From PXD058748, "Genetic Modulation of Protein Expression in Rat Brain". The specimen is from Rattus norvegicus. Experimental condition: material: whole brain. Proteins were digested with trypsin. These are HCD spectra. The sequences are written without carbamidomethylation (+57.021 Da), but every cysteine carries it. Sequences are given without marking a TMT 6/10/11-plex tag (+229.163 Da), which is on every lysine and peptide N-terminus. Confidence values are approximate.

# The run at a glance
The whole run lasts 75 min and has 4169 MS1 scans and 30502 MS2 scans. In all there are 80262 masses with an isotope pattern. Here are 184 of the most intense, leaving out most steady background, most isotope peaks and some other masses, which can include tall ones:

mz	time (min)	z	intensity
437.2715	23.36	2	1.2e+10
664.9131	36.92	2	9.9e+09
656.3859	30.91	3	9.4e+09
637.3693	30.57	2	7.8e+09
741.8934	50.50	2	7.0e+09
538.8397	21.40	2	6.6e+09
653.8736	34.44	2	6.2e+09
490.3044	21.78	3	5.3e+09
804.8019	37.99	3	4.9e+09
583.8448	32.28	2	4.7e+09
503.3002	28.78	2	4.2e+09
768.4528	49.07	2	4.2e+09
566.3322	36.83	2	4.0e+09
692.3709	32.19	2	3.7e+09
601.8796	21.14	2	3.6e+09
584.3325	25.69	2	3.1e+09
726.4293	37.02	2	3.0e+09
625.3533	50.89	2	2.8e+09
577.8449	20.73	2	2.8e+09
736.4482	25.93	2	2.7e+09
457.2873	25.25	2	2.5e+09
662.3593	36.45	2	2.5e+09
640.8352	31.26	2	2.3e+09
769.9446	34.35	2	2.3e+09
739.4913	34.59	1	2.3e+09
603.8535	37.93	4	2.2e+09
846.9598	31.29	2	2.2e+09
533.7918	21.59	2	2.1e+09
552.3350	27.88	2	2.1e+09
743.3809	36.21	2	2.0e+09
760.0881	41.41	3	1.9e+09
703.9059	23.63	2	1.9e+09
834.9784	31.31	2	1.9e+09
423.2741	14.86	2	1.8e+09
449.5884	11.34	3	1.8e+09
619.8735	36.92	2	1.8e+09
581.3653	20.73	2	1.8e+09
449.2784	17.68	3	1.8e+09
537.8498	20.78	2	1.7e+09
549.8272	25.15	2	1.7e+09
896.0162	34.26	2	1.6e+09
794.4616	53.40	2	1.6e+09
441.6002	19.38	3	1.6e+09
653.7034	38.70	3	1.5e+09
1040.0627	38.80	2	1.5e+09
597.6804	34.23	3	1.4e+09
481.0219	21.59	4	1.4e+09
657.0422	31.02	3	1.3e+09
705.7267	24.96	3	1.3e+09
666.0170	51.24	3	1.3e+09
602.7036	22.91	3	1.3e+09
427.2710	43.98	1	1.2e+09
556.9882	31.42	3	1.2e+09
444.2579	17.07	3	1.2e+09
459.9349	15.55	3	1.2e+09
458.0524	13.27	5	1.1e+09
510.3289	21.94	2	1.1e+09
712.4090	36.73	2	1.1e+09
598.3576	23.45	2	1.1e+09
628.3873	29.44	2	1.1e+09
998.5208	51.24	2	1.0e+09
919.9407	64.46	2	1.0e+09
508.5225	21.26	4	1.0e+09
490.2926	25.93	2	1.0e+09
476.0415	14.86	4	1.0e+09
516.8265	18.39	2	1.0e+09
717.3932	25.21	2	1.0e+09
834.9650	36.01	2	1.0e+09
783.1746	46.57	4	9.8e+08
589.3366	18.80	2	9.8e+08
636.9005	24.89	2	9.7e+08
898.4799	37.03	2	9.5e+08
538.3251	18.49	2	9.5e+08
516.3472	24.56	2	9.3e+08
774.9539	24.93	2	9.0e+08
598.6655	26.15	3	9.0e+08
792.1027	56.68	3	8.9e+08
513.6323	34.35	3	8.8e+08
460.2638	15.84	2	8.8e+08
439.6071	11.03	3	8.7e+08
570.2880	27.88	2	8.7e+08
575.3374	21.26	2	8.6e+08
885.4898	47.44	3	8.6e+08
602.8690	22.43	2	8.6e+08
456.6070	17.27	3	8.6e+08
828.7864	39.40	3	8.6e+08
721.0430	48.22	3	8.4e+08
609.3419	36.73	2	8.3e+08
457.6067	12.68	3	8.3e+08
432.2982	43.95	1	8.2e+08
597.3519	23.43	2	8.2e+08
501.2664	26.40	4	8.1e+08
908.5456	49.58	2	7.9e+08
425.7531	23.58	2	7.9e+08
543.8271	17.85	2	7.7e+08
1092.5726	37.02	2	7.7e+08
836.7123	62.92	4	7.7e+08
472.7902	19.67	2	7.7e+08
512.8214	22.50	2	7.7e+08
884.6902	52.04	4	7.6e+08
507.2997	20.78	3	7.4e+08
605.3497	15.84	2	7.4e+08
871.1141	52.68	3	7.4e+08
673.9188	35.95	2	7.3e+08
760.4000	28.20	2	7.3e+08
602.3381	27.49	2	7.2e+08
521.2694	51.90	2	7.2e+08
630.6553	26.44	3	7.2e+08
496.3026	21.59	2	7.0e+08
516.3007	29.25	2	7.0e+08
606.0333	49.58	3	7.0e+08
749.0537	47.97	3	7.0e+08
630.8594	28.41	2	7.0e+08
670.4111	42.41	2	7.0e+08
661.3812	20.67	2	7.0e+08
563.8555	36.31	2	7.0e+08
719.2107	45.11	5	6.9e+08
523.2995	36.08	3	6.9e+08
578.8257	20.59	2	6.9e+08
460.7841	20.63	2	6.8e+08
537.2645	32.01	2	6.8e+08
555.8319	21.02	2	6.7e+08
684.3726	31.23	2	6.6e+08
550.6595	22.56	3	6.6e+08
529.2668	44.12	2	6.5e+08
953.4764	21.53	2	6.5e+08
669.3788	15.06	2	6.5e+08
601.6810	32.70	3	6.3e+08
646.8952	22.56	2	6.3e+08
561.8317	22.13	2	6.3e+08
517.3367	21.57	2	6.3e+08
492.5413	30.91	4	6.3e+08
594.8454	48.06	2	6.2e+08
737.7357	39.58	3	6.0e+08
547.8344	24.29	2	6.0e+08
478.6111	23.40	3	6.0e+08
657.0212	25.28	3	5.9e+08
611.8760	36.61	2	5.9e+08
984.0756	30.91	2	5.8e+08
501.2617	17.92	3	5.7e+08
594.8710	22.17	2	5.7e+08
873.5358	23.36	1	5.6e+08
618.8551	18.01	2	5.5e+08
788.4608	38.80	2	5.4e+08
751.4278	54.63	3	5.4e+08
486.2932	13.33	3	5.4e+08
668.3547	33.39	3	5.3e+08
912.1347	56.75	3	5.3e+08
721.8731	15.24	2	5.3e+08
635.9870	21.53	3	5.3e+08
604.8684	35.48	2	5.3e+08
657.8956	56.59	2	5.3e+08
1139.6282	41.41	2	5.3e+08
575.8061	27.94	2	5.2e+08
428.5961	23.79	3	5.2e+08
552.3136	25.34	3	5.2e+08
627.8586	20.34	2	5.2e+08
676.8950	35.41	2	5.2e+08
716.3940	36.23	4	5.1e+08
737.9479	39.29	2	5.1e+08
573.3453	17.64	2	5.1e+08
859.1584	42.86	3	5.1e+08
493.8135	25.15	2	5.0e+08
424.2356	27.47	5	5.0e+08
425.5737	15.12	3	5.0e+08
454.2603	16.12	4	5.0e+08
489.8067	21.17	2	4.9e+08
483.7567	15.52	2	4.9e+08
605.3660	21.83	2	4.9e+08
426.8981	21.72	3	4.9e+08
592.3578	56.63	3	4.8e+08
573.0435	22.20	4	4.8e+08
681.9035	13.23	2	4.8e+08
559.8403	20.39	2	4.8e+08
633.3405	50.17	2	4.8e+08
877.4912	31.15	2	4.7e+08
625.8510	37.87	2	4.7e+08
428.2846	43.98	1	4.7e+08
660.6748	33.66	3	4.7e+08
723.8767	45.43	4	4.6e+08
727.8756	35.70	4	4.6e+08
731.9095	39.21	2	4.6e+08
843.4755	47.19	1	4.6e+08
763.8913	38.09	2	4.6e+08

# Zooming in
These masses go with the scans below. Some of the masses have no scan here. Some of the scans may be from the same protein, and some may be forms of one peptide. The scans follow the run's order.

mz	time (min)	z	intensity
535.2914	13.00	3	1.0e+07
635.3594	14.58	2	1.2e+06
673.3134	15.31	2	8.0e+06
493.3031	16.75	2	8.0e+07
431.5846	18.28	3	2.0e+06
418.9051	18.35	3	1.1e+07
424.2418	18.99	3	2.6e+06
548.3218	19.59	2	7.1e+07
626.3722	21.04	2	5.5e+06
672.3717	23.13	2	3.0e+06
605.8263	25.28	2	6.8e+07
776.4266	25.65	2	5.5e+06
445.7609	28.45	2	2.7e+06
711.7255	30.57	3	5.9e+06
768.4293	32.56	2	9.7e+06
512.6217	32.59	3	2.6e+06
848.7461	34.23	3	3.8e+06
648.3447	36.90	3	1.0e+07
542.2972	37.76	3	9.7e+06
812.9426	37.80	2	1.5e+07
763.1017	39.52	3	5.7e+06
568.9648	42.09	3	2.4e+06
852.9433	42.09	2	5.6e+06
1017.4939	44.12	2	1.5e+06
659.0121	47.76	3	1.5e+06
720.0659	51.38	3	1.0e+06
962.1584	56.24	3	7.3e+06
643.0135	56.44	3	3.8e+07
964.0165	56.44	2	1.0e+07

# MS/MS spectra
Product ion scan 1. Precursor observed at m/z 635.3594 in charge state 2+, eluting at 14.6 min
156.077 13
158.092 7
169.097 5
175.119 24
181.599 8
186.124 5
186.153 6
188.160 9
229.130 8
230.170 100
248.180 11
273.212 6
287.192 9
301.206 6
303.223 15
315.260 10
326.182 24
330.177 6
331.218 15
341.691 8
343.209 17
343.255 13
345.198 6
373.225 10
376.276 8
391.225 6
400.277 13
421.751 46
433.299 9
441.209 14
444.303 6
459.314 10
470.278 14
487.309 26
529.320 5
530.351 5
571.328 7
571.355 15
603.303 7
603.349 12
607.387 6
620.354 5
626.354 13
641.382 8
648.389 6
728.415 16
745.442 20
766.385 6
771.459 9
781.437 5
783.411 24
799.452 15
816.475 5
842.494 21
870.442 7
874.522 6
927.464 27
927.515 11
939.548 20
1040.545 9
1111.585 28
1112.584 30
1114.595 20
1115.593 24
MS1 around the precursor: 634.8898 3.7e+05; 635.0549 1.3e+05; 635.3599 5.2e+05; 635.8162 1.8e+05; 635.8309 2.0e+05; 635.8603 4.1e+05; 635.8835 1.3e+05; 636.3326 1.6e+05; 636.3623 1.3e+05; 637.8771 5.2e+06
Ranking: {"LGSPGSAQPAR": "99%"}
Source protein: F-box DNA helicase 1 (Fbh1, A6JLR6)
Peak labels:
y_1-NH3 158.092
y_1 175.119
y_2-NH3 229.130
intact tag 230.170
a_1 315.260
y_3-NH3 326.182
y_3 343.209
b_1 343.255
b_2 400.277
int(PGSAQ) 441.209
a_3 459.314
b_3 487.309
p-H2O 2+ 626.354
b_5 641.382
b_6 728.415
y_8-NH3 766.385
a_7 771.459
b_7-H2O 781.437
y_8 783.411
b_7 799.452
y_9 870.442
y_10 927.464
b_8 927.515

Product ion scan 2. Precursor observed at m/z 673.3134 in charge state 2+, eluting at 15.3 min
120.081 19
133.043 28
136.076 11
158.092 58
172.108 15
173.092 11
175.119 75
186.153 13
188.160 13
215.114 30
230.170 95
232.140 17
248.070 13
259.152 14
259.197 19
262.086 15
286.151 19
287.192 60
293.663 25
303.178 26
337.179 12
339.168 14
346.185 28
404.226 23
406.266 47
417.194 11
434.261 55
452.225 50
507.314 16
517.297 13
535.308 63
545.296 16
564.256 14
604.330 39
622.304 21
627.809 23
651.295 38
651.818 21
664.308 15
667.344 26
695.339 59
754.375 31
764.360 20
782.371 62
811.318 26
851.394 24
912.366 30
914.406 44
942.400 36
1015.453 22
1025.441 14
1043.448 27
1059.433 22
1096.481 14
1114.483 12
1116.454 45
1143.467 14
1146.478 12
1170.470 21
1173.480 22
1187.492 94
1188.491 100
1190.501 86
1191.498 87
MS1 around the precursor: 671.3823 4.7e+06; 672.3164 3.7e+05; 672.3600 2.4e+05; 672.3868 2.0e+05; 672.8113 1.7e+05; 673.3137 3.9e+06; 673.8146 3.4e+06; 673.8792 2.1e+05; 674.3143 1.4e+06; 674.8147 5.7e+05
Ranking: {"GFTCSCTAGR": "99%"}
Source protein: Agrin (Agrn, F1LPF2)
Peak labels:
imm F 120.081
imm C(cam) 133.043
y_1-NH3 158.092
int(TA) 173.092
y_1 175.119
y_2-NH3 215.114
intact tag 230.170
y_2 232.140
int(CS) 248.070
a_1 259.197
int(TC) 262.086
y_3-NH3 286.151
b_1 287.192
y_3 303.178
y_4 404.226
a_2 406.266
b_2 434.261
a_3 507.314
b_3-H2O 517.297
b_3 535.308
y_5 564.256
p-H2O 2+ 664.308
a_4 667.344
b_4 695.339
a_5 754.375
b_5-H2O 764.360
b_5 782.371
y_7 811.318
y_8 912.366
a_6 914.406
b_6 942.400
a_7 1015.453
b_7-H2O 1025.441
b_7 1043.448
y_9 1059.433
b_8-H2O 1096.481
b_8 1114.483

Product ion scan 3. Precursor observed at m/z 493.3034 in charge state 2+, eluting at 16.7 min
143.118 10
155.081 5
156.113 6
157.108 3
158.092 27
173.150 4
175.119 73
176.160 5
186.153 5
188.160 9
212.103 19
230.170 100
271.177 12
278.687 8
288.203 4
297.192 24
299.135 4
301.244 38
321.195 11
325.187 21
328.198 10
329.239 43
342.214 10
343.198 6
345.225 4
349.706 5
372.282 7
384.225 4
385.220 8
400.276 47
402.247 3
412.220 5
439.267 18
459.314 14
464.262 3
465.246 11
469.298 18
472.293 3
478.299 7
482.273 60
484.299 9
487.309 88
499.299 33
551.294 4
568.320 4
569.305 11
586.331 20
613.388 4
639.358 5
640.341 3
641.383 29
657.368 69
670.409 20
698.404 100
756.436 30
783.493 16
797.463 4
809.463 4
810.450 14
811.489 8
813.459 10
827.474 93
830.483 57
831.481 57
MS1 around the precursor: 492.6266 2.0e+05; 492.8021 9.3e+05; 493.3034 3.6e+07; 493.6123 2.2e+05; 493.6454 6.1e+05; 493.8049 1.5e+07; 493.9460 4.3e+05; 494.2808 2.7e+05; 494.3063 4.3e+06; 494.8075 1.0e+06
Ranking: {"VASPGGLR": "99%"}
Source protein: ATP-sensitive inward rectifier potassium channel 10 (Kcnj10, P49655)
Peak labels:
int(PG) 155.081
y_1-H2O 157.108
y_1-NH3 158.092
y_1 175.119
int(PGG) 212.103
intact tag 230.170
y_2-NH3 271.177
y_2 288.203
int(SPGG) 299.135
a_1 301.244
int(PGGL) 325.187
y_3-NH3 328.198
b_1 329.239
y_3 345.225
a_2 372.282
y_4-NH3 385.220
b_2 400.276
y_4 402.247
a_3 459.314
b_3-H2O 469.298
y_5-NH3 482.273
p-H2O 2+ 484.299
b_3 487.309
y_5 499.299
y_6-H2O 568.320
y_6-NH3 569.305
y_6 586.331
a_5 613.388
y_7-H2O 639.358
y_7-NH3 640.341
b_5 641.383
y_7 657.368
a_6 670.409
b_6 698.404
a_7 783.493
b_7 811.489

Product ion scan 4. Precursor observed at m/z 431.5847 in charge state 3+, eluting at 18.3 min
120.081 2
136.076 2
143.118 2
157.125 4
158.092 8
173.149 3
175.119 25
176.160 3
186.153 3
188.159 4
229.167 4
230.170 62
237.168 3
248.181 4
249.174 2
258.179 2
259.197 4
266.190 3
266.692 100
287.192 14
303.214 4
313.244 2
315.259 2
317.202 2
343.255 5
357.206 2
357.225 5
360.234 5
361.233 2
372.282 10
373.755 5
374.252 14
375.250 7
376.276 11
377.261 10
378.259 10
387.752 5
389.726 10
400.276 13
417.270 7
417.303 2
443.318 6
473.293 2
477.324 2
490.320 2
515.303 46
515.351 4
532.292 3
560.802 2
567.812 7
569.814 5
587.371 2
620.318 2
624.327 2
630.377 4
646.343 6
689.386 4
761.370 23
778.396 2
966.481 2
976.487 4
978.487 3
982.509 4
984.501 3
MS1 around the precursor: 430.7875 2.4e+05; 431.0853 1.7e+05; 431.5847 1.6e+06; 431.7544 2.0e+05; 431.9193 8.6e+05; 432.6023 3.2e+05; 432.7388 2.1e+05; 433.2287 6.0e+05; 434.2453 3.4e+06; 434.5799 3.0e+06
Ranking: {"GIDMDKR": "99%"}
Source protein: Polynucleotide 5'-hydroxyl-kinase NOL9 (Nol9, A0A8I5YBW7)
Peak labels:
y_1-NH3 158.092
y_1 175.119
intact tag 230.170
y_2-NH3 2+ 258.179
a_1 259.197
y_2 2+ 266.692
b_1 287.192
a_2 372.282
y_4 2+ 389.726
b_2 400.276
int(DK) 473.293
b_3 515.303
y_2-NH3 515.351
y_3-NH3 630.377
b_4 646.343
b_5 761.370

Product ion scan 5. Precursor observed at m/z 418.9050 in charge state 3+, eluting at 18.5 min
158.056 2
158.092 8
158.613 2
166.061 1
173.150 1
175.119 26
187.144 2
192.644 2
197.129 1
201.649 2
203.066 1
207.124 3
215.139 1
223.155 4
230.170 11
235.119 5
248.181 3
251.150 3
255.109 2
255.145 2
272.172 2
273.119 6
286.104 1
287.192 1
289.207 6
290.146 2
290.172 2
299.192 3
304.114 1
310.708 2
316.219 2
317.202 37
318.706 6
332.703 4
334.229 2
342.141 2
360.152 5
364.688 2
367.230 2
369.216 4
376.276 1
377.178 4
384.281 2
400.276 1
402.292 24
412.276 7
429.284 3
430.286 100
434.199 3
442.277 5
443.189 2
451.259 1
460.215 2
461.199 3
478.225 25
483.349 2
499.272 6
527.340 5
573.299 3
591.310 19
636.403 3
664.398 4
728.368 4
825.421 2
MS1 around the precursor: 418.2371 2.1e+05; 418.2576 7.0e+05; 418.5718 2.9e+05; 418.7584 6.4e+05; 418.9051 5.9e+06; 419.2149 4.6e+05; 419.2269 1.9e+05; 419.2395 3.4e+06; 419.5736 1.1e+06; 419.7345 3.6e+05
Ranking: {"SIPHITSDR": "99%"}
Source protein: Dihydropyrimidinase-related protein 1 (Crmp1, Q62950)
Peak labels:
y_1-NH3 158.092
y_1 175.119
int(IT-CO) 187.144
int(IT-H2O) 197.129
int(SD) 203.066
int(PH-CO) 207.124
int(IT) 215.139
int(HI-CO) 223.155
intact tag 230.170
int(PH) 235.119
int(HI) 251.150
y_2-NH3 273.119
int(TSD-H2O) 286.104
a_1 289.207
y_2 290.146
int(TSD) 304.114
b_1 317.202
b_4 2+ 332.703
y_3-NH3 360.152
y_6 2+ 364.688
y_3 377.178
a_2 402.292
b_2-H2O 412.276
b_2 430.286
y_4-H2O 460.215
y_4-NH3 461.199
y_4 478.225
b_3 527.340
y_5-H2O 573.299
y_5 591.310
a_4 636.403
b_4 664.398
y_6 728.368
y_7 825.421

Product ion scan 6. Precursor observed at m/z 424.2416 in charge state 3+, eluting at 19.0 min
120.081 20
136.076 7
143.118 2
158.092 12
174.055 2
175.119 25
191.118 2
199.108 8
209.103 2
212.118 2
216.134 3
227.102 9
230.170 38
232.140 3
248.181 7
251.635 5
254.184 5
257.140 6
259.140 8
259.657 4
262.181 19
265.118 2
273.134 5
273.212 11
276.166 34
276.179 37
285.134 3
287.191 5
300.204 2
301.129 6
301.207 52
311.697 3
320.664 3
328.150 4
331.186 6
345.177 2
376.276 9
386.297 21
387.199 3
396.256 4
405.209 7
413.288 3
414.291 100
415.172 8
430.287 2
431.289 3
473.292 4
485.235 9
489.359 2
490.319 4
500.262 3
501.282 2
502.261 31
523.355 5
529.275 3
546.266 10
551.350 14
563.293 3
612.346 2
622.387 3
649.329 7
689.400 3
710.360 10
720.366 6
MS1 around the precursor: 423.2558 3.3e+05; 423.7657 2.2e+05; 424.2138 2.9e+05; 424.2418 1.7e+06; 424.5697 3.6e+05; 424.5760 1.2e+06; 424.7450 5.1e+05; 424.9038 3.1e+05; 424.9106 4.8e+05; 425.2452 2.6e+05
Ranking: {"AIHAFPETR": "99%"}
Source protein: Formin 1 (Fmn1, D4A4Y9)
Peak labels:
imm F 120.081
y_1-NH3 158.092
y_1 175.119
int(PE-CO) 199.108
int(HA) 209.103
int(PE) 227.102
intact tag 230.170
y_4 2+ 251.635
y_2-NH3 259.140
a_1 273.212
y_2 276.166
b_3 2+ 276.179
b_1 301.207
b_4 2+ 311.697
int(PET) 328.150
a_2 386.297
y_3-H2O 387.199
y_3 405.209
b_2 414.291
y_4-NH3 485.235
y_4 502.261
a_3 523.355
b_3 551.350
b_4 622.387
y_5 649.329
y_6 720.366

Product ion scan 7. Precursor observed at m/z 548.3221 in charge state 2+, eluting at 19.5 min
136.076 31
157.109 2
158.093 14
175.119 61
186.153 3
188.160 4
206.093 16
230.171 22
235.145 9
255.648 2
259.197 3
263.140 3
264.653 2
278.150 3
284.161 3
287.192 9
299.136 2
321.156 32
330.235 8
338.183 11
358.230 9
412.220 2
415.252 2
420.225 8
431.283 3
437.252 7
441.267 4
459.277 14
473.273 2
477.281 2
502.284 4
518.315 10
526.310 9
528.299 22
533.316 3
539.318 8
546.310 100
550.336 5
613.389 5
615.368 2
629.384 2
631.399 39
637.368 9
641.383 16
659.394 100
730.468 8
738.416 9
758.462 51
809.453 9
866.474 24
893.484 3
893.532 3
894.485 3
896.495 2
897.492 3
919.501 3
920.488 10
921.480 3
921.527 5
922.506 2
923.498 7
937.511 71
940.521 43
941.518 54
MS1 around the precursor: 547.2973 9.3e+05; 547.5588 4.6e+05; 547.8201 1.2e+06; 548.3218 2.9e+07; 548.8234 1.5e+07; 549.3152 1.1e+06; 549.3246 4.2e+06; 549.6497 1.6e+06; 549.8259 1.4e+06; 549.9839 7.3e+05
Ranking: {"GATSIVYR": "99%"}
Source protein: Calcium/calmodulin-dependent protein kinase type IV (Camk4, P13234)
Peak labels:
imm Y 136.076
y_1-H2O 157.109
y_1-NH3 158.093
y_1 175.119
intact tag 230.171
int(VY-CO) 235.145
a_1 259.197
int(VY) 263.140
b_1 287.192
y_2-NH3 321.156
a_2 330.235
y_2 338.183
b_2 358.230
y_3-NH3 420.225
a_3 431.283
y_3 437.252
b_3-H2O 441.267
b_3 459.277
a_4 518.315
b_4-H2O 528.299
p-H2O 2+ 539.318
b_4 546.310
y_4 550.336
a_5 631.399
y_5 637.368
b_5-H2O 641.383
b_5 659.394
a_6 730.468
y_6 738.416
b_6 758.462
y_7 809.453
a_7 893.532
b_7 921.527

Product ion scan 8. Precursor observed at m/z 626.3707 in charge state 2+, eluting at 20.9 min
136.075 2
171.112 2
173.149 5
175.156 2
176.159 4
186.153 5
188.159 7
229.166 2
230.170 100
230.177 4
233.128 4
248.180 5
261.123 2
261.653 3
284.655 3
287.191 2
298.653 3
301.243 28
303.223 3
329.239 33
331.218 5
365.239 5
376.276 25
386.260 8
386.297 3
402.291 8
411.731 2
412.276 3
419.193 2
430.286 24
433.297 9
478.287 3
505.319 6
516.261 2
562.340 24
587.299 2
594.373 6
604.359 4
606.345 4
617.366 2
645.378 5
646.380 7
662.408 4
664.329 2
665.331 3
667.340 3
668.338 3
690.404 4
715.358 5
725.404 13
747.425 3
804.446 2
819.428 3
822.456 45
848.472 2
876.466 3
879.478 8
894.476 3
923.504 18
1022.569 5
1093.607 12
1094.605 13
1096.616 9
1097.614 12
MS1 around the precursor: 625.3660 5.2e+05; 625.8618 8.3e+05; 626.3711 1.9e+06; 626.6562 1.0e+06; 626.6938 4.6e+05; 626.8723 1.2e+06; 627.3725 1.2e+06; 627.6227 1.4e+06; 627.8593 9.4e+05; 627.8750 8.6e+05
Ranking: {"VTPYGEK": "99%"}
Source protein: Kinesin-like protein KIF1B (Kif1b, O88658)
Peak labels:
imm Y 136.075
intact tag 230.170
int(PY-CO) 233.128
int(PY) 261.123
a_1 301.243
b_1 329.239
y_1 376.276
a_2 402.291
y_5 2+ 411.731
b_2-H2O 412.276
int(TPYG) 419.193
b_2 430.286
y_2 505.319
y_3 562.340
p-H2O 2+ 617.366
a_4 662.408
b_4 690.404
y_4 725.404
b_5 747.425
y_5-H2O 804.446
y_5 822.456
a_6 848.472
b_6 876.466
y_6 923.504

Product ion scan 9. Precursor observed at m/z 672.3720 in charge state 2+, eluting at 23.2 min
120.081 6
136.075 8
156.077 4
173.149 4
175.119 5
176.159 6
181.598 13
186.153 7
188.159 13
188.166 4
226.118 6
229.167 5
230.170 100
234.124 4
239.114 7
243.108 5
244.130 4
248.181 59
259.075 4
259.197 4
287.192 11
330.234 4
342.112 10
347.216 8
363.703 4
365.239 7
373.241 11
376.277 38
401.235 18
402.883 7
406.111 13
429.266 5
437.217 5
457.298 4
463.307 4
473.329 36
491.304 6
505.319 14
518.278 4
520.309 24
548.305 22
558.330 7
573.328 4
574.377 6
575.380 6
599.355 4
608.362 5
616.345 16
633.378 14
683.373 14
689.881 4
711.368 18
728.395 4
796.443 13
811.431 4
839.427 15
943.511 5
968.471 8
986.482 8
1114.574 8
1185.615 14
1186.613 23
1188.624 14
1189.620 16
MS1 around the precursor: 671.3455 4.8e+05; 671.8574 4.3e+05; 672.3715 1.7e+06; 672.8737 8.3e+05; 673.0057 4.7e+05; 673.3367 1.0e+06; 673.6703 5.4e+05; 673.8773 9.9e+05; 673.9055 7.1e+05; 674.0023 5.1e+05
Ranking: {"GNFYQEK": "99%"}
Source protein: MAM domain-containing glycosylphosphatidylinositol anchor protein 1 (Mdga1, P85171)
Peak labels:
imm F 120.081
imm Y 136.075
intact tag 230.170
a_1 259.197
b_1 287.192
a_2 373.241
y_1 376.277
b_2 401.235
y_2 505.319
a_3 520.309
b_3 548.305
y_3 633.378
a_4 683.373
b_4 711.368
y_4 796.443
a_5 811.431
b_5 839.427
y_5 943.511
b_6 968.471

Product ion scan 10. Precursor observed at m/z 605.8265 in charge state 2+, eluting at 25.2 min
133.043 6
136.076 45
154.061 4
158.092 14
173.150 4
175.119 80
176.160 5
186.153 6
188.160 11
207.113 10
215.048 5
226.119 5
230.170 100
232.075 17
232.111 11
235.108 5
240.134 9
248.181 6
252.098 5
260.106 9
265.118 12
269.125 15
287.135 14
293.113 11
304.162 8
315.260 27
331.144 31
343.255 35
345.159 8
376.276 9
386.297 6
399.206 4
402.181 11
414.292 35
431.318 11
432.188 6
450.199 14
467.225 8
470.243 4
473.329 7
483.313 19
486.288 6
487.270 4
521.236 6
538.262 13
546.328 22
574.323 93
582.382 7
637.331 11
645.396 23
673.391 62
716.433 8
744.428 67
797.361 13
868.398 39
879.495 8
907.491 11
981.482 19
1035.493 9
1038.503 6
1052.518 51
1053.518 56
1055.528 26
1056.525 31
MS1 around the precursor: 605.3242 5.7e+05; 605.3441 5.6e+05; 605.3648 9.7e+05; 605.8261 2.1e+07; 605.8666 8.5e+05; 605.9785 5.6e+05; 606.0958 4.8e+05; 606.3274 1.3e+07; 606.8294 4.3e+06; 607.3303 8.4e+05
Ranking: {"IACFSLDR": "25%", "another sequence or form": "75%"}
Source protein: RCG58683 (rCG_58683, A6JL27), if the peptide is right
Peak labels:
imm C(cam) 133.043
y_1-NH3 158.092
y_1 175.119
intact tag 230.170
a_1 315.260
b_1 343.255
a_2 386.297
b_2 414.292
a_3 546.328
b_3 574.323
y_5 637.331
y_6 797.361
y_7 868.398

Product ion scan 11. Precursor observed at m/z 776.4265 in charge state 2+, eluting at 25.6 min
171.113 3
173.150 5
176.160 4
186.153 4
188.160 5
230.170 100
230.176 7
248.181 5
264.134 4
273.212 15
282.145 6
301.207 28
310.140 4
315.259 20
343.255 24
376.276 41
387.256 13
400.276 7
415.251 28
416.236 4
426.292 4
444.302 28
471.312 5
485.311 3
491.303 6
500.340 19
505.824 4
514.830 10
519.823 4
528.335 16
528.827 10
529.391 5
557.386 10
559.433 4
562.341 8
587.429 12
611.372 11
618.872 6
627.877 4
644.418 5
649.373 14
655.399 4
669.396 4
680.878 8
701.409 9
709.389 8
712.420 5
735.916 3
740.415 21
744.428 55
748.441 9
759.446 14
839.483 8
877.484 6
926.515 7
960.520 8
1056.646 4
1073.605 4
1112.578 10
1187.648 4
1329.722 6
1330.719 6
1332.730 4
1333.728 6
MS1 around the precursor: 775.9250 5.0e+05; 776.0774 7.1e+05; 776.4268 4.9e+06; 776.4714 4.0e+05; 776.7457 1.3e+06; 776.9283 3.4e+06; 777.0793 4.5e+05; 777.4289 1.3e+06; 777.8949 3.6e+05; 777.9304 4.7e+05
Ranking: {"ANLM[Oxidation]EVSADK": "99%"}
Source protein: Lupus La protein homolog (Ssb, P38656)
Peak labels:
intact tag 230.170
a_1 273.212
b_1 301.207
y_1 376.276
a_2 387.256
b_2 415.251
y_2 491.303
a_3 500.340
b_3 528.335
y_3 562.341
b_4-CH4SO 611.372
y_4 649.373
b_5-CH4SO 740.415
p-CH4SO 2+ 744.428
y_5 748.441
b_6-CH4SO 839.483
y_6 877.484
b_7-CH4SO 926.515
y_7-CH4SO 960.520
y_8-CH4SO 1073.605
b_9-CH4SO 1112.578
y_9-CH4SO 1187.648

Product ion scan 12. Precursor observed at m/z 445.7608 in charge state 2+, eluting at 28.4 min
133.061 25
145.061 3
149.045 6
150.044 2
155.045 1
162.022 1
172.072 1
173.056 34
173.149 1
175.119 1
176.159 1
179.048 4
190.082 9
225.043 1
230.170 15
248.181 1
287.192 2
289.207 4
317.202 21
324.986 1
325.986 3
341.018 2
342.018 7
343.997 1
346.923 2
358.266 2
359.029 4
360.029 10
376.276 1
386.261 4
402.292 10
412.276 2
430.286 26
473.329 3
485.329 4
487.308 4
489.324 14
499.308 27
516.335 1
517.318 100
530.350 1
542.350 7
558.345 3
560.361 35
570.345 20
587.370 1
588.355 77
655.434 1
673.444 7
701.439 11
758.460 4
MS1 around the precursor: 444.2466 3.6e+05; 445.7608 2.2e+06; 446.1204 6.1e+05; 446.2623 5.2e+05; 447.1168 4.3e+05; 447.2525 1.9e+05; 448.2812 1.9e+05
Ranking: no peptide assigned

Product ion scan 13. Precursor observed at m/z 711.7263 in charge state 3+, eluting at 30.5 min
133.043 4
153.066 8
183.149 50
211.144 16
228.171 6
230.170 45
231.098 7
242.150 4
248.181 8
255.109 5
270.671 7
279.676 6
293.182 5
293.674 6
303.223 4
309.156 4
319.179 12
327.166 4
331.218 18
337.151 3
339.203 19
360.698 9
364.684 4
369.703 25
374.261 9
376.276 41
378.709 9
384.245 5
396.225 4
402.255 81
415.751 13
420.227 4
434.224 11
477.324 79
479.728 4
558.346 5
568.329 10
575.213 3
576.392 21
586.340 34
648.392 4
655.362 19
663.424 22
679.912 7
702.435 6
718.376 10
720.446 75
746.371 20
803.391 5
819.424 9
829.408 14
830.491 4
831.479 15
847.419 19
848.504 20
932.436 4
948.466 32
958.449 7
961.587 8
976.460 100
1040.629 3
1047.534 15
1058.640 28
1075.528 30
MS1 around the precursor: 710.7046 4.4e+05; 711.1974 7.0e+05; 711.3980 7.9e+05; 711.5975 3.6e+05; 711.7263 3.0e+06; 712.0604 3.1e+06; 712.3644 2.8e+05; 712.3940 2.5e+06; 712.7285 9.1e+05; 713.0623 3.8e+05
Ranking: {"TAPSCTEVPLQGSVTK": "99%"}
Source protein: RING-type E3 ubiquitin transferase (Mkrn1, A0A0G2QC40)
Peak labels:
imm C(cam) 133.043
int(PL-CO) 183.149
int(PL) 211.144
intact tag 230.170
int(TE) 231.098
int(LQ) 242.150
a_1 303.223
b_1 331.218
int(PLQ) 339.203
a_2 374.261
y_1 376.276
b_2-H2O 384.245
int(PLQG) 396.225
b_2 402.255
y_6-H2O 2+ 415.751
y_2 477.324
a_4 558.346
b_4-H2O 568.329
int(PSCTE) 575.213
y_3 576.392
b_4 586.340
y_4 663.424
y_5-H2O 702.435
a_5 718.376
y_5 720.446
b_5 746.371
a_6 819.424
b_6-H2O 829.408
y_6-H2O 830.491
y_6-NH3 831.479
b_6 847.419
y_6 848.504
a_7 948.466
b_7-H2O 958.449
y_7 961.587
b_7 976.460
y_8-H2O 1040.629
a_8 1047.534
y_8 1058.640
b_8 1075.528

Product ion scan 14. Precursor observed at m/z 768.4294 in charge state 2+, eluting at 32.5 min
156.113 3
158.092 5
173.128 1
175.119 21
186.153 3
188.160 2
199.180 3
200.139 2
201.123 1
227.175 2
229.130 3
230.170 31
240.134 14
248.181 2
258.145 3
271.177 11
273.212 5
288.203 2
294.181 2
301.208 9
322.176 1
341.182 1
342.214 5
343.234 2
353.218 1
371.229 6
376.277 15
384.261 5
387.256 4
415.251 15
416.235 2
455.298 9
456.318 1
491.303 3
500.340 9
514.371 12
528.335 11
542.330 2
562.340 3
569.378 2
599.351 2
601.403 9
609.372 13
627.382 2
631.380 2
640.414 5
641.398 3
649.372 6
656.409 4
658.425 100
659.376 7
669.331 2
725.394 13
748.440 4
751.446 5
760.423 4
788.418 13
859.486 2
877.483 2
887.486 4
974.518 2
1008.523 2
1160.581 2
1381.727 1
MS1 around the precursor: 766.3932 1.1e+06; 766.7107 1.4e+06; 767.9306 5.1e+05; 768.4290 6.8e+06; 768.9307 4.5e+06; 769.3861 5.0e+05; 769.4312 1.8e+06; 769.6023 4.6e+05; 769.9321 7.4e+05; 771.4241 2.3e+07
Relative to scan 11, this peptide measures about 15.99 Da lighter. Recurring here: scan 11's b_2, b_3, y_1, y_2, y_3, y_4, y_5 and y_6.
Ranking: {"ANLMEVSADK": "99%"}
Source protein: Lupus La protein homolog (Ssb, P38656)
Peak labels:
intact tag 230.170
int(VSA-H2O) 240.134
int(VSA) 258.145
a_1 273.212
b_1 301.208
y_1 376.277
a_2 387.256
b_2 415.251
y_2 491.303
a_3 500.340
b_3 528.335
y_3 562.340
a_4 631.380
y_4 649.372
b_4 659.376
y_5 748.440
a_5 760.423
b_5 788.418
a_6 859.486
y_6 877.483
b_6 887.486
b_7 974.518
y_7 1008.523
b_9 1160.581

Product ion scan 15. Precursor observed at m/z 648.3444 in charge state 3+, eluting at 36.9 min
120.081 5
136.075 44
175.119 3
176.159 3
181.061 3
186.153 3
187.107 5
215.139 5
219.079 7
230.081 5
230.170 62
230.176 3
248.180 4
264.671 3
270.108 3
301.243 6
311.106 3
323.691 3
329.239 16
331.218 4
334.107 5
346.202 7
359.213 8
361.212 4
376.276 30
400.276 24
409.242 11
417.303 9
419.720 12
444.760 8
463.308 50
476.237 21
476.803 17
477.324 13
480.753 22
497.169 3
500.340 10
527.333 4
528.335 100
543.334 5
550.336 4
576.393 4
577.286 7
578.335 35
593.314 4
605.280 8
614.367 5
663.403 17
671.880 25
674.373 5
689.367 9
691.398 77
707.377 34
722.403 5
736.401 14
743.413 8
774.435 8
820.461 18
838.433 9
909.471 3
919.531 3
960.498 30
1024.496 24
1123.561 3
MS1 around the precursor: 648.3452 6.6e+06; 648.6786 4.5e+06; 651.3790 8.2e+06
Ranking: {"VAQYM[Oxidation]ADVLEDSK": "99%"}
Source protein: V-type proton ATPase subunit C 1 (Atp6v1c1, Q5FVI6)
Peak labels:
imm Y 136.075
int(M[Oxidation]A) 219.079
intact tag 230.170
a_1 301.243
int(YM[Oxidation]) 311.106
b_1 329.239
int(M[Oxidation]AD) 334.107
y_1 376.276
b_2 400.276
y_2 463.308
int(YM[Oxidation]AD) 497.169
a_3 500.340
b_3 528.335
y_3 578.335
a_4 663.403
b_4-NH3 674.373
y_4-H2O 689.367
b_4 691.398
y_4 707.377
b_5-CH4SO 774.435
y_5 820.461
b_5 838.433
b_6 909.471
y_6 919.531
b_7-CH4SO 960.498
b_7 1024.496
b_8 1123.561

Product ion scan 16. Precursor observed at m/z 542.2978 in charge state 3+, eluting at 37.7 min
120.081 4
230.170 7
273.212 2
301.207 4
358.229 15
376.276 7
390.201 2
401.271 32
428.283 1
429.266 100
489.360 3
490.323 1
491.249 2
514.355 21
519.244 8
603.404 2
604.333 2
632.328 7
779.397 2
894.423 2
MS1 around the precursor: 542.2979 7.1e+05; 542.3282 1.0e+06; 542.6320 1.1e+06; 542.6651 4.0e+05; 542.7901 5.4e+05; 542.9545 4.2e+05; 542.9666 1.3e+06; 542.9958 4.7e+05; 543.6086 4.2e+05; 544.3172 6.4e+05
Ranking: {"CELFDQNLK": "99%"}
Source protein: Trafficking protein particle complex subunit 4 (Trappc4, Q69BT7)
Peak labels:
imm F 120.081
intact tag 230.170
y_1 376.276
b_1 390.201
y_2 489.360
a_2 491.249
b_2 519.244
y_3 603.404
a_3 604.333
b_3 632.328
b_4 779.397
b_5 894.423

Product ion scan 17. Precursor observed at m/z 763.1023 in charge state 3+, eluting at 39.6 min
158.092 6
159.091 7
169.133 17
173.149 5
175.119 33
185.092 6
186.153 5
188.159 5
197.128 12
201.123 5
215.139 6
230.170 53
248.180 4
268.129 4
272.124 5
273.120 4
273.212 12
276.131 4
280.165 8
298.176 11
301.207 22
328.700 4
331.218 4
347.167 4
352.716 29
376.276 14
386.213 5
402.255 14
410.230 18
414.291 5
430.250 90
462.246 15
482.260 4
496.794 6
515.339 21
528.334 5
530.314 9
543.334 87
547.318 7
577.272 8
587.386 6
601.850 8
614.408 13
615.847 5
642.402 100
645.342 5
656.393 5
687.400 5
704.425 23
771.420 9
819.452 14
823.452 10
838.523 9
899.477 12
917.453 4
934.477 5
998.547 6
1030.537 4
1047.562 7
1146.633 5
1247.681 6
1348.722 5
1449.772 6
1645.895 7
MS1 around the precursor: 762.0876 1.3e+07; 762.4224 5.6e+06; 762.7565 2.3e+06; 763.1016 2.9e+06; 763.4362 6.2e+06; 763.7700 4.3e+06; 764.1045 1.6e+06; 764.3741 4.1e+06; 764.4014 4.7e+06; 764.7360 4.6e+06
Ranking: {"AEIVPVTTTVLDDKGDR": "99%"}
Source protein: 3-ketoacyl-CoA thiolase A, peroxisomal (Acaa1a, P21775) (or a close relative)
Peak labels:
y_1-NH3 158.092
int(VP-CO) 169.133
y_1 175.119
int(VP) 197.128
int(VT) 201.123
intact tag 230.170
y_2-NH3 273.120
a_1 273.212
int(PVT-H2O) 280.165
int(PVT) 298.176
b_1 301.207
y_3 347.167
y_4 2+ 352.716
a_2 402.255
y_5 2+ 410.230
b_2 430.250
a_3 515.339
int(DKG) 530.314
b_3 543.334
a_4 614.408
b_4 642.402
int(DDKG) 645.342
y_4-NH3 687.400
y_4 704.425
y_5 819.452
y_13 2+ 823.452
b_6 838.523
y_6-NH3 917.453
y_6 934.477
y_7-NH3 1030.537
y_7 1047.562
y_8 1146.633
y_9 1247.681
y_10 1348.722
y_11 1449.772
y_13 1645.895

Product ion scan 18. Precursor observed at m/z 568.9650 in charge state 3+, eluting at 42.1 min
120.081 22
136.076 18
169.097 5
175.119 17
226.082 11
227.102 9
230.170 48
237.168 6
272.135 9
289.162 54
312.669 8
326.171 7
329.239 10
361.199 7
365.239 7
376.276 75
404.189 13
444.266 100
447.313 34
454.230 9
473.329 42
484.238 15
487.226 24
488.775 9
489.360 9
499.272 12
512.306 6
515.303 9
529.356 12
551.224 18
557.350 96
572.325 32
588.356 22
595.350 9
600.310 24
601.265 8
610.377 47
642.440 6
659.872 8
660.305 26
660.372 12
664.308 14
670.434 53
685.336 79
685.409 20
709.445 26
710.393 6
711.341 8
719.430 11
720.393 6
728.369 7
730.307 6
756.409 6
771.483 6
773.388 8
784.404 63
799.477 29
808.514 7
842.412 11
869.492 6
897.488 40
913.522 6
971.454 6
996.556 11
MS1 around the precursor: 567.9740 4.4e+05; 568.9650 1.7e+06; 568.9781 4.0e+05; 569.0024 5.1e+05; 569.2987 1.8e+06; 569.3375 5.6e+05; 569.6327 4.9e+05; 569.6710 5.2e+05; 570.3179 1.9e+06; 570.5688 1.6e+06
Ranking: {"VDILENQLM[Oxidation]DNR": "99%"}
Source protein: Glutathione S-transferase Mu 7 (Gstm7, P08009)
Peak labels:
y_1 175.119
intact tag 230.170
y_2-NH3 272.135
y_2 289.162
b_1 329.239
y_3 404.189
b_2 444.266
y_4-CH4SO 487.226
a_3 529.356
y_4 551.224
b_3 557.350
y_5-CH4SO 600.310
a_4 642.440
y_5 664.308
b_4 670.434
y_6-CH4SO 728.369
a_5 771.483
b_5 799.477
y_7-CH4SO 842.412
b_6 913.522
y_8-CH4SO 971.454

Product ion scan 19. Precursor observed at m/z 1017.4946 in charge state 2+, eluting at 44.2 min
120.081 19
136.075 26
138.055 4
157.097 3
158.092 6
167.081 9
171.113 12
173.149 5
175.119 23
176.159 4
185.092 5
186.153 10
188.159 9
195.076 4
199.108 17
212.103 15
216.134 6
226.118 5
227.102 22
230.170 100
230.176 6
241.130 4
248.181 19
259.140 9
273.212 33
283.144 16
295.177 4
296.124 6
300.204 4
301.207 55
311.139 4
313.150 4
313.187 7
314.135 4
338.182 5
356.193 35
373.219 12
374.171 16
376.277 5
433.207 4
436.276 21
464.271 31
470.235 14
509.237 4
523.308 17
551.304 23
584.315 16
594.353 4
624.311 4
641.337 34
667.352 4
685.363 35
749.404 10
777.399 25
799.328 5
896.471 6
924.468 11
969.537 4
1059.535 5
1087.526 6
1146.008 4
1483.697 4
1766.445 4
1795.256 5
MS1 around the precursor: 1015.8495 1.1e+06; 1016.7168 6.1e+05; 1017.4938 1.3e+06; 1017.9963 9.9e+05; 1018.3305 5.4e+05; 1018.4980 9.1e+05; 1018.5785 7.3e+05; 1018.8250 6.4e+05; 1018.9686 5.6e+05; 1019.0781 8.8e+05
Ranking: {"AYSPEFYFDTPNPTR": "99%"}
Source protein: MAM domain-containing glycosylphosphatidylinositol anchor protein 1 (Mdga1, P85171)
Peak labels:
imm F 120.081
imm Y 136.075
int(SP-CO) 157.097
y_1-NH3 158.092
int(SP-H2O) 167.081
int(TP-CO) 171.113
y_1 175.119
int(SP) 185.092
int(TP) 199.108
int(PN) 212.103
int(PE) 227.102
intact tag 230.170
y_2-NH3 259.140
a_1 273.212
int(FY-CO) 283.144
int(SPE-H2O) 296.124
b_1 301.207
int(FY) 311.139
int(TPN) 313.150
int(SPE) 314.135
y_3-NH3 356.193
y_3 373.219
int(PEF) 374.171
a_2 436.276
b_2 464.271
y_4-NH3 470.235
a_3 523.308
b_3 551.304
y_5 584.315
y_6-H2O 667.352
y_6 685.363
a_5 749.404
b_5 777.399
int(PEFYFD) 799.328
a_6 896.471
b_6 924.468
a_7 1059.535
b_7 1087.526
y_12 1483.697

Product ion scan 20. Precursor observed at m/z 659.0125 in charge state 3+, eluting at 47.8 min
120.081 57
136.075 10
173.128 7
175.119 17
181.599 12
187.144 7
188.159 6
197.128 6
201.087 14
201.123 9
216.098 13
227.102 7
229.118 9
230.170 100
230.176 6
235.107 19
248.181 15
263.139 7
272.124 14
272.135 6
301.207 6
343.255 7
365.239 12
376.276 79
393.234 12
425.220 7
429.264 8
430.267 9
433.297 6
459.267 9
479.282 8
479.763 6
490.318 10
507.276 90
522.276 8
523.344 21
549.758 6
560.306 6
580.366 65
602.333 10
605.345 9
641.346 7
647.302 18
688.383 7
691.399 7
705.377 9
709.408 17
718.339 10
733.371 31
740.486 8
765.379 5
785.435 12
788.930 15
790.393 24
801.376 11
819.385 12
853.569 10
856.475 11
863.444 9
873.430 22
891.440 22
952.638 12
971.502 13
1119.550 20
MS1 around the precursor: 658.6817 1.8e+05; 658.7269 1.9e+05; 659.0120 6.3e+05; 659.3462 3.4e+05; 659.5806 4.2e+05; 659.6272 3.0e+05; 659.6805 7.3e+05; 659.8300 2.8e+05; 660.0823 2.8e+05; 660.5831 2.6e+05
Ranking: {"YNPEGTIDFEGFK": "99%"}
Source protein: Diacylglycerol kinase (Dgkb, A0A8I5ZWT2)
Peak labels:
imm F 120.081
imm Y 136.075
int(ID-CO) 201.123
int(PE) 227.102
int(ID) 229.118
intact tag 230.170
a_1 365.239
y_1 376.276
b_1 393.234
a_2 479.282
b_2 507.276
y_2 523.344
y_3 580.366
y_4-H2O 691.399
a_4 705.377
y_4 709.408
b_4 733.371
b_5 790.393
y_5 856.475
a_6 863.444
b_6-H2O 873.430
b_6 891.440
y_6 971.502
b_8 1119.550

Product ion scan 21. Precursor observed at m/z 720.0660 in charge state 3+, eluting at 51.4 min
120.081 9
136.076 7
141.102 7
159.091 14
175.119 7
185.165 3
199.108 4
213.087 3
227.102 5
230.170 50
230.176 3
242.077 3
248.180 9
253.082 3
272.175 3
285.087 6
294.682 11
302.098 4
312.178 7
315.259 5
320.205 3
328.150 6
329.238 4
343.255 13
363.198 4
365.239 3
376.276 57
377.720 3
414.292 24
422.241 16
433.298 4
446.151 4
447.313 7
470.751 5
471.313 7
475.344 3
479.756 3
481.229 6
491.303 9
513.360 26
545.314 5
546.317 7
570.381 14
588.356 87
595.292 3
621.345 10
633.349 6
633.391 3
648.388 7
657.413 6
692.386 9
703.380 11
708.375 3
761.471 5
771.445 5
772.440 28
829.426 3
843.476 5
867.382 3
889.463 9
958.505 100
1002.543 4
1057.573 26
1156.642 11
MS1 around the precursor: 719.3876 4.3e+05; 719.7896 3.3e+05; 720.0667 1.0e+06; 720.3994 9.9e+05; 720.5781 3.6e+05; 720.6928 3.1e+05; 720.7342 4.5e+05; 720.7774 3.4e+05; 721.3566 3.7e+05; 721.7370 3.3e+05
Ranking: {"IAVGSDADVVIWDPDK": "99%"}
Source protein: Dihydropyrimidinase-related protein 1 (Crmp1, Q62950)
Peak labels:
imm W 159.091
int(DP) 213.087
intact tag 230.170
y_3 2+ 294.682
int(DAD) 302.098
a_1 315.259
b_1 343.255
y_1 376.276
b_2 414.292
y_2 491.303
b_3 513.360
b_4 570.381
y_3 588.356
b_5 657.413
y_4 703.380
b_6 772.440
b_7 843.476
y_5 889.463
b_8 958.505
y_6 1002.543
b_9 1057.573
b_10 1156.642

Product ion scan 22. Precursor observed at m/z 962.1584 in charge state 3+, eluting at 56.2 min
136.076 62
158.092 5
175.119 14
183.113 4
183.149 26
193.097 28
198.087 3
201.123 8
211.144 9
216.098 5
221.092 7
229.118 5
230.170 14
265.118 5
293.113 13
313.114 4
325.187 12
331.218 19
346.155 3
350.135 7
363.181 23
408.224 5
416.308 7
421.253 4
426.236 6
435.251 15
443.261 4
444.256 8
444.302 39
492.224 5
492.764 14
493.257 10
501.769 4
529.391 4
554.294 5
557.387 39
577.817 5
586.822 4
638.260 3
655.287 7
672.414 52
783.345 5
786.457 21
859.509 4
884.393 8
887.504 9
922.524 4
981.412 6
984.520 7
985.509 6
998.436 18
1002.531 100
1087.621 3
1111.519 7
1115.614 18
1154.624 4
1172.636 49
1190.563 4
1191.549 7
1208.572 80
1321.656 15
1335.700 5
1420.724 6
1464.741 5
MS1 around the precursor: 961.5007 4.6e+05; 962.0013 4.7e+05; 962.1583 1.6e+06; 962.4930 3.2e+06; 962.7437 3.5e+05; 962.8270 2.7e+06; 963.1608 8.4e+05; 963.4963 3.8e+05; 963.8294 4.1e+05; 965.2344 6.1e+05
Ranking: {"TIIDNTDLGYEVLPINTQYEGMR": "99%"}
Source protein: Mitochondrial outer membrane protein SLC25A46 (Slc25a46, Q5EB62)
Peak labels:
imm Y 136.076
y_1-NH3 158.092
y_1 175.119
int(LP-CO) 183.149
int(GY-CO) 193.097
int(NT-H2O) 198.087
int(ID-CO) 201.123
int(LP) 211.144
int(NT) 216.098
int(GY) 221.092
int(ID) 229.118
intact tag 230.170
int(YE-CO) 265.118
int(YE) 293.113
int(PIN) 325.187
b_1 331.218
y_3-NH3 346.155
int(GYE) 350.135
y_3 363.181
a_2 416.308
int(PINT) 426.236
b_2 444.302
y_4 492.224
a_3 529.391
int(PINTQ) 554.294
b_3 557.387
y_5-NH3 638.260
y_5 655.287
b_4 672.414
y_6 783.345
b_5 786.457
a_6 859.509
y_7 884.393
b_6 887.504
y_8-NH3 981.412
b_7-H2O 984.520
b_7-NH3 985.509
y_8 998.436
b_7 1002.531
a_8 1087.621
y_9 1111.519
b_8 1115.614
b_9-H2O 1154.624
b_9 1172.636
y_10-H2O 1190.563
y_10-NH3 1191.549
y_10 1208.572
y_11 1321.656
b_10 1335.700
y_12 1420.724
b_11 1464.741

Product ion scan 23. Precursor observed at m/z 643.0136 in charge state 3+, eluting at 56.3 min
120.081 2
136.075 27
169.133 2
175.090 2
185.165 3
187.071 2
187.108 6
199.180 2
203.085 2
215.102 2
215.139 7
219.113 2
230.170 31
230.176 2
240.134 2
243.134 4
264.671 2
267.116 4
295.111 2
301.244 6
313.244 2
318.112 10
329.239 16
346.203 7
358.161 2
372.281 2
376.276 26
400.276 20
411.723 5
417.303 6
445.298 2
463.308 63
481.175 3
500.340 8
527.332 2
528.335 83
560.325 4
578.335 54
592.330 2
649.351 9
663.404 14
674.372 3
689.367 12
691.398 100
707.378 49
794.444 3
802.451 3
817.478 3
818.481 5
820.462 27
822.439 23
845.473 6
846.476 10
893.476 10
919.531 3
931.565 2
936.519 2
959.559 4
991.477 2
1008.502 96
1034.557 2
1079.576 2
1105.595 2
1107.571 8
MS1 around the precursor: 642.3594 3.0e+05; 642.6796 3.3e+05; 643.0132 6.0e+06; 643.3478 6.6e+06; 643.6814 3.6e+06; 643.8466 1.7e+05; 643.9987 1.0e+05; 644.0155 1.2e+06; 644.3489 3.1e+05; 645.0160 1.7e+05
Against scan 15, the neutral mass is about 15.99 Da lighter. Shared peaks include that scan's b_3, b_4, y_1, y_2, y_3, y_4, y_5 and y_6. Moved by the same mass: scan 15's b_5 to 822.439, b_6 to 893.476, b_7 to 1008.502, b_8 to 1107.571.
Ranking: {"VAQYMADVLEDSK": "99%"}
Source protein: V-type proton ATPase subunit C 1 (Atp6v1c1, Q5FVI6)
Peak labels:
imm Y 136.075
int(MA-CO) 175.090
int(AD) 187.071
int(DV-CO) 187.108
int(MA) 203.085
int(DV) 215.102
int(LE-CO) 215.139
intact tag 230.170
int(LE) 243.134
int(YM-CO) 267.116
int(YM) 295.111
a_1 301.244
int(MAD) 318.112
b_1 329.239
int(LED) 358.161
a_2 372.281
y_1 376.276
b_2 400.276
y_2-H2O 445.298
y_2 463.308
int(YMAD) 481.175
a_3 500.340
b_3 528.335
y_3-H2O 560.325
y_3 578.335
a_4 663.404
b_4-NH3 674.372
y_4-H2O 689.367
b_4 691.398
y_4 707.378
a_5 794.444
y_5-H2O 802.451
y_5 820.462
b_5 822.439
b_6 893.476
y_6 919.531
b_7-NH3 991.477
b_7 1008.502
y_7 1034.557
a_8 1079.576
y_8 1105.595
b_8 1107.571

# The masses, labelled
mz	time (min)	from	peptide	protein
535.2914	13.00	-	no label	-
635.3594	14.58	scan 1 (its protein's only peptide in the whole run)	LGSPGSAQPAR	Fbh1 (rests on one peptide)
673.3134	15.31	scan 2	GFTCSCTAGR	Agrn
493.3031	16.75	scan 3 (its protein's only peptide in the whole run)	VASPGGLR	Kcnj10 (rests on one peptide)
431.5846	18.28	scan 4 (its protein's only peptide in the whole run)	GIDMDKR	Nol9 (rests on one peptide)
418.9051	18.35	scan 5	SIPHITSDR	Crmp1
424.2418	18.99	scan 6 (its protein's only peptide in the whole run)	AIHAFPETR	Fmn1 (rests on one peptide)
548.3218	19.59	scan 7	GATSIVYR	Camk4
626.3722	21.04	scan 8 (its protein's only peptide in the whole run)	VTPYGEK	Kif1b (rests on one peptide)
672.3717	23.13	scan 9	GNFYQEK	Mdga1
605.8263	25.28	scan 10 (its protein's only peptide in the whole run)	IACFSLDR (only a guess)	RCG58683 (A6JL27), if the peptide is right (rests on one peptide)
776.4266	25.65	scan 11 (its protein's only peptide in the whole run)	ANLM[Oxidation]EVSADK	Ssb (rests on one peptide)
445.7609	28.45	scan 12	no label	-
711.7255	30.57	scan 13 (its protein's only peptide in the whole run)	TAPSCTEVPLQGSVTK	Mkrn1 (rests on one peptide)
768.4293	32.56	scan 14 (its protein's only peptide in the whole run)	ANLMEVSADK	Ssb (rests on one peptide)
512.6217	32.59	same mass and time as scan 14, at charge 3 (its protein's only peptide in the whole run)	ANLMEVSADK	Ssb (rests on one peptide)
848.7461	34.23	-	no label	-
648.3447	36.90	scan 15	VAQYM[Oxidation]ADVLEDSK	Atp6v1c1
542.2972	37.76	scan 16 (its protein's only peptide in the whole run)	CELFDQNLK	Trappc4 (rests on one peptide)
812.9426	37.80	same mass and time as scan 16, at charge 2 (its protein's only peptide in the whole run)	CELFDQNLK	Trappc4 (rests on one peptide)
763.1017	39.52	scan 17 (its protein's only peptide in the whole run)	AEIVPVTTTVLDDKGDR	Acaa1a (or a close relative) (rests on one peptide)
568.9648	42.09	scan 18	VDILENQLM[Oxidation]DNR	Gstm7
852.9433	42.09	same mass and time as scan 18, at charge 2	VDILENQLM[Oxidation]DNR	Gstm7
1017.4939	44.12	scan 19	AYSPEFYFDTPNPTR	Mdga1
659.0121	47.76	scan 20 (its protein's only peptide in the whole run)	YNPEGTIDFEGFK	Dgkb (rests on one peptide)
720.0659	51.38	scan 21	IAVGSDADVVIWDPDK	Crmp1
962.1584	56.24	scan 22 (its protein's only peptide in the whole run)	TIIDNTDLGYEVLPINTQYEGMR	Slc25a46 (rests on one peptide)
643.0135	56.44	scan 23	VAQYMADVLEDSK	Atp6v1c1
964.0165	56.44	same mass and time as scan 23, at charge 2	VAQYMADVLEDSK	Atp6v1c1

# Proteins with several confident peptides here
- Scans 5 and 21: 2 peptides of Dihydropyrimidinase-related protein 1 (Crmp1, Q62950). These scans cover residues 8-16 and 401-416 of its 572 residues.
- Scans 9 and 19: 2 peptides of MAM domain-containing glycosylphosphatidylinositol anchor protein 1 (Mdga1, P85171). These scans cover residues 145-151 and 635-649 of its 956 residues.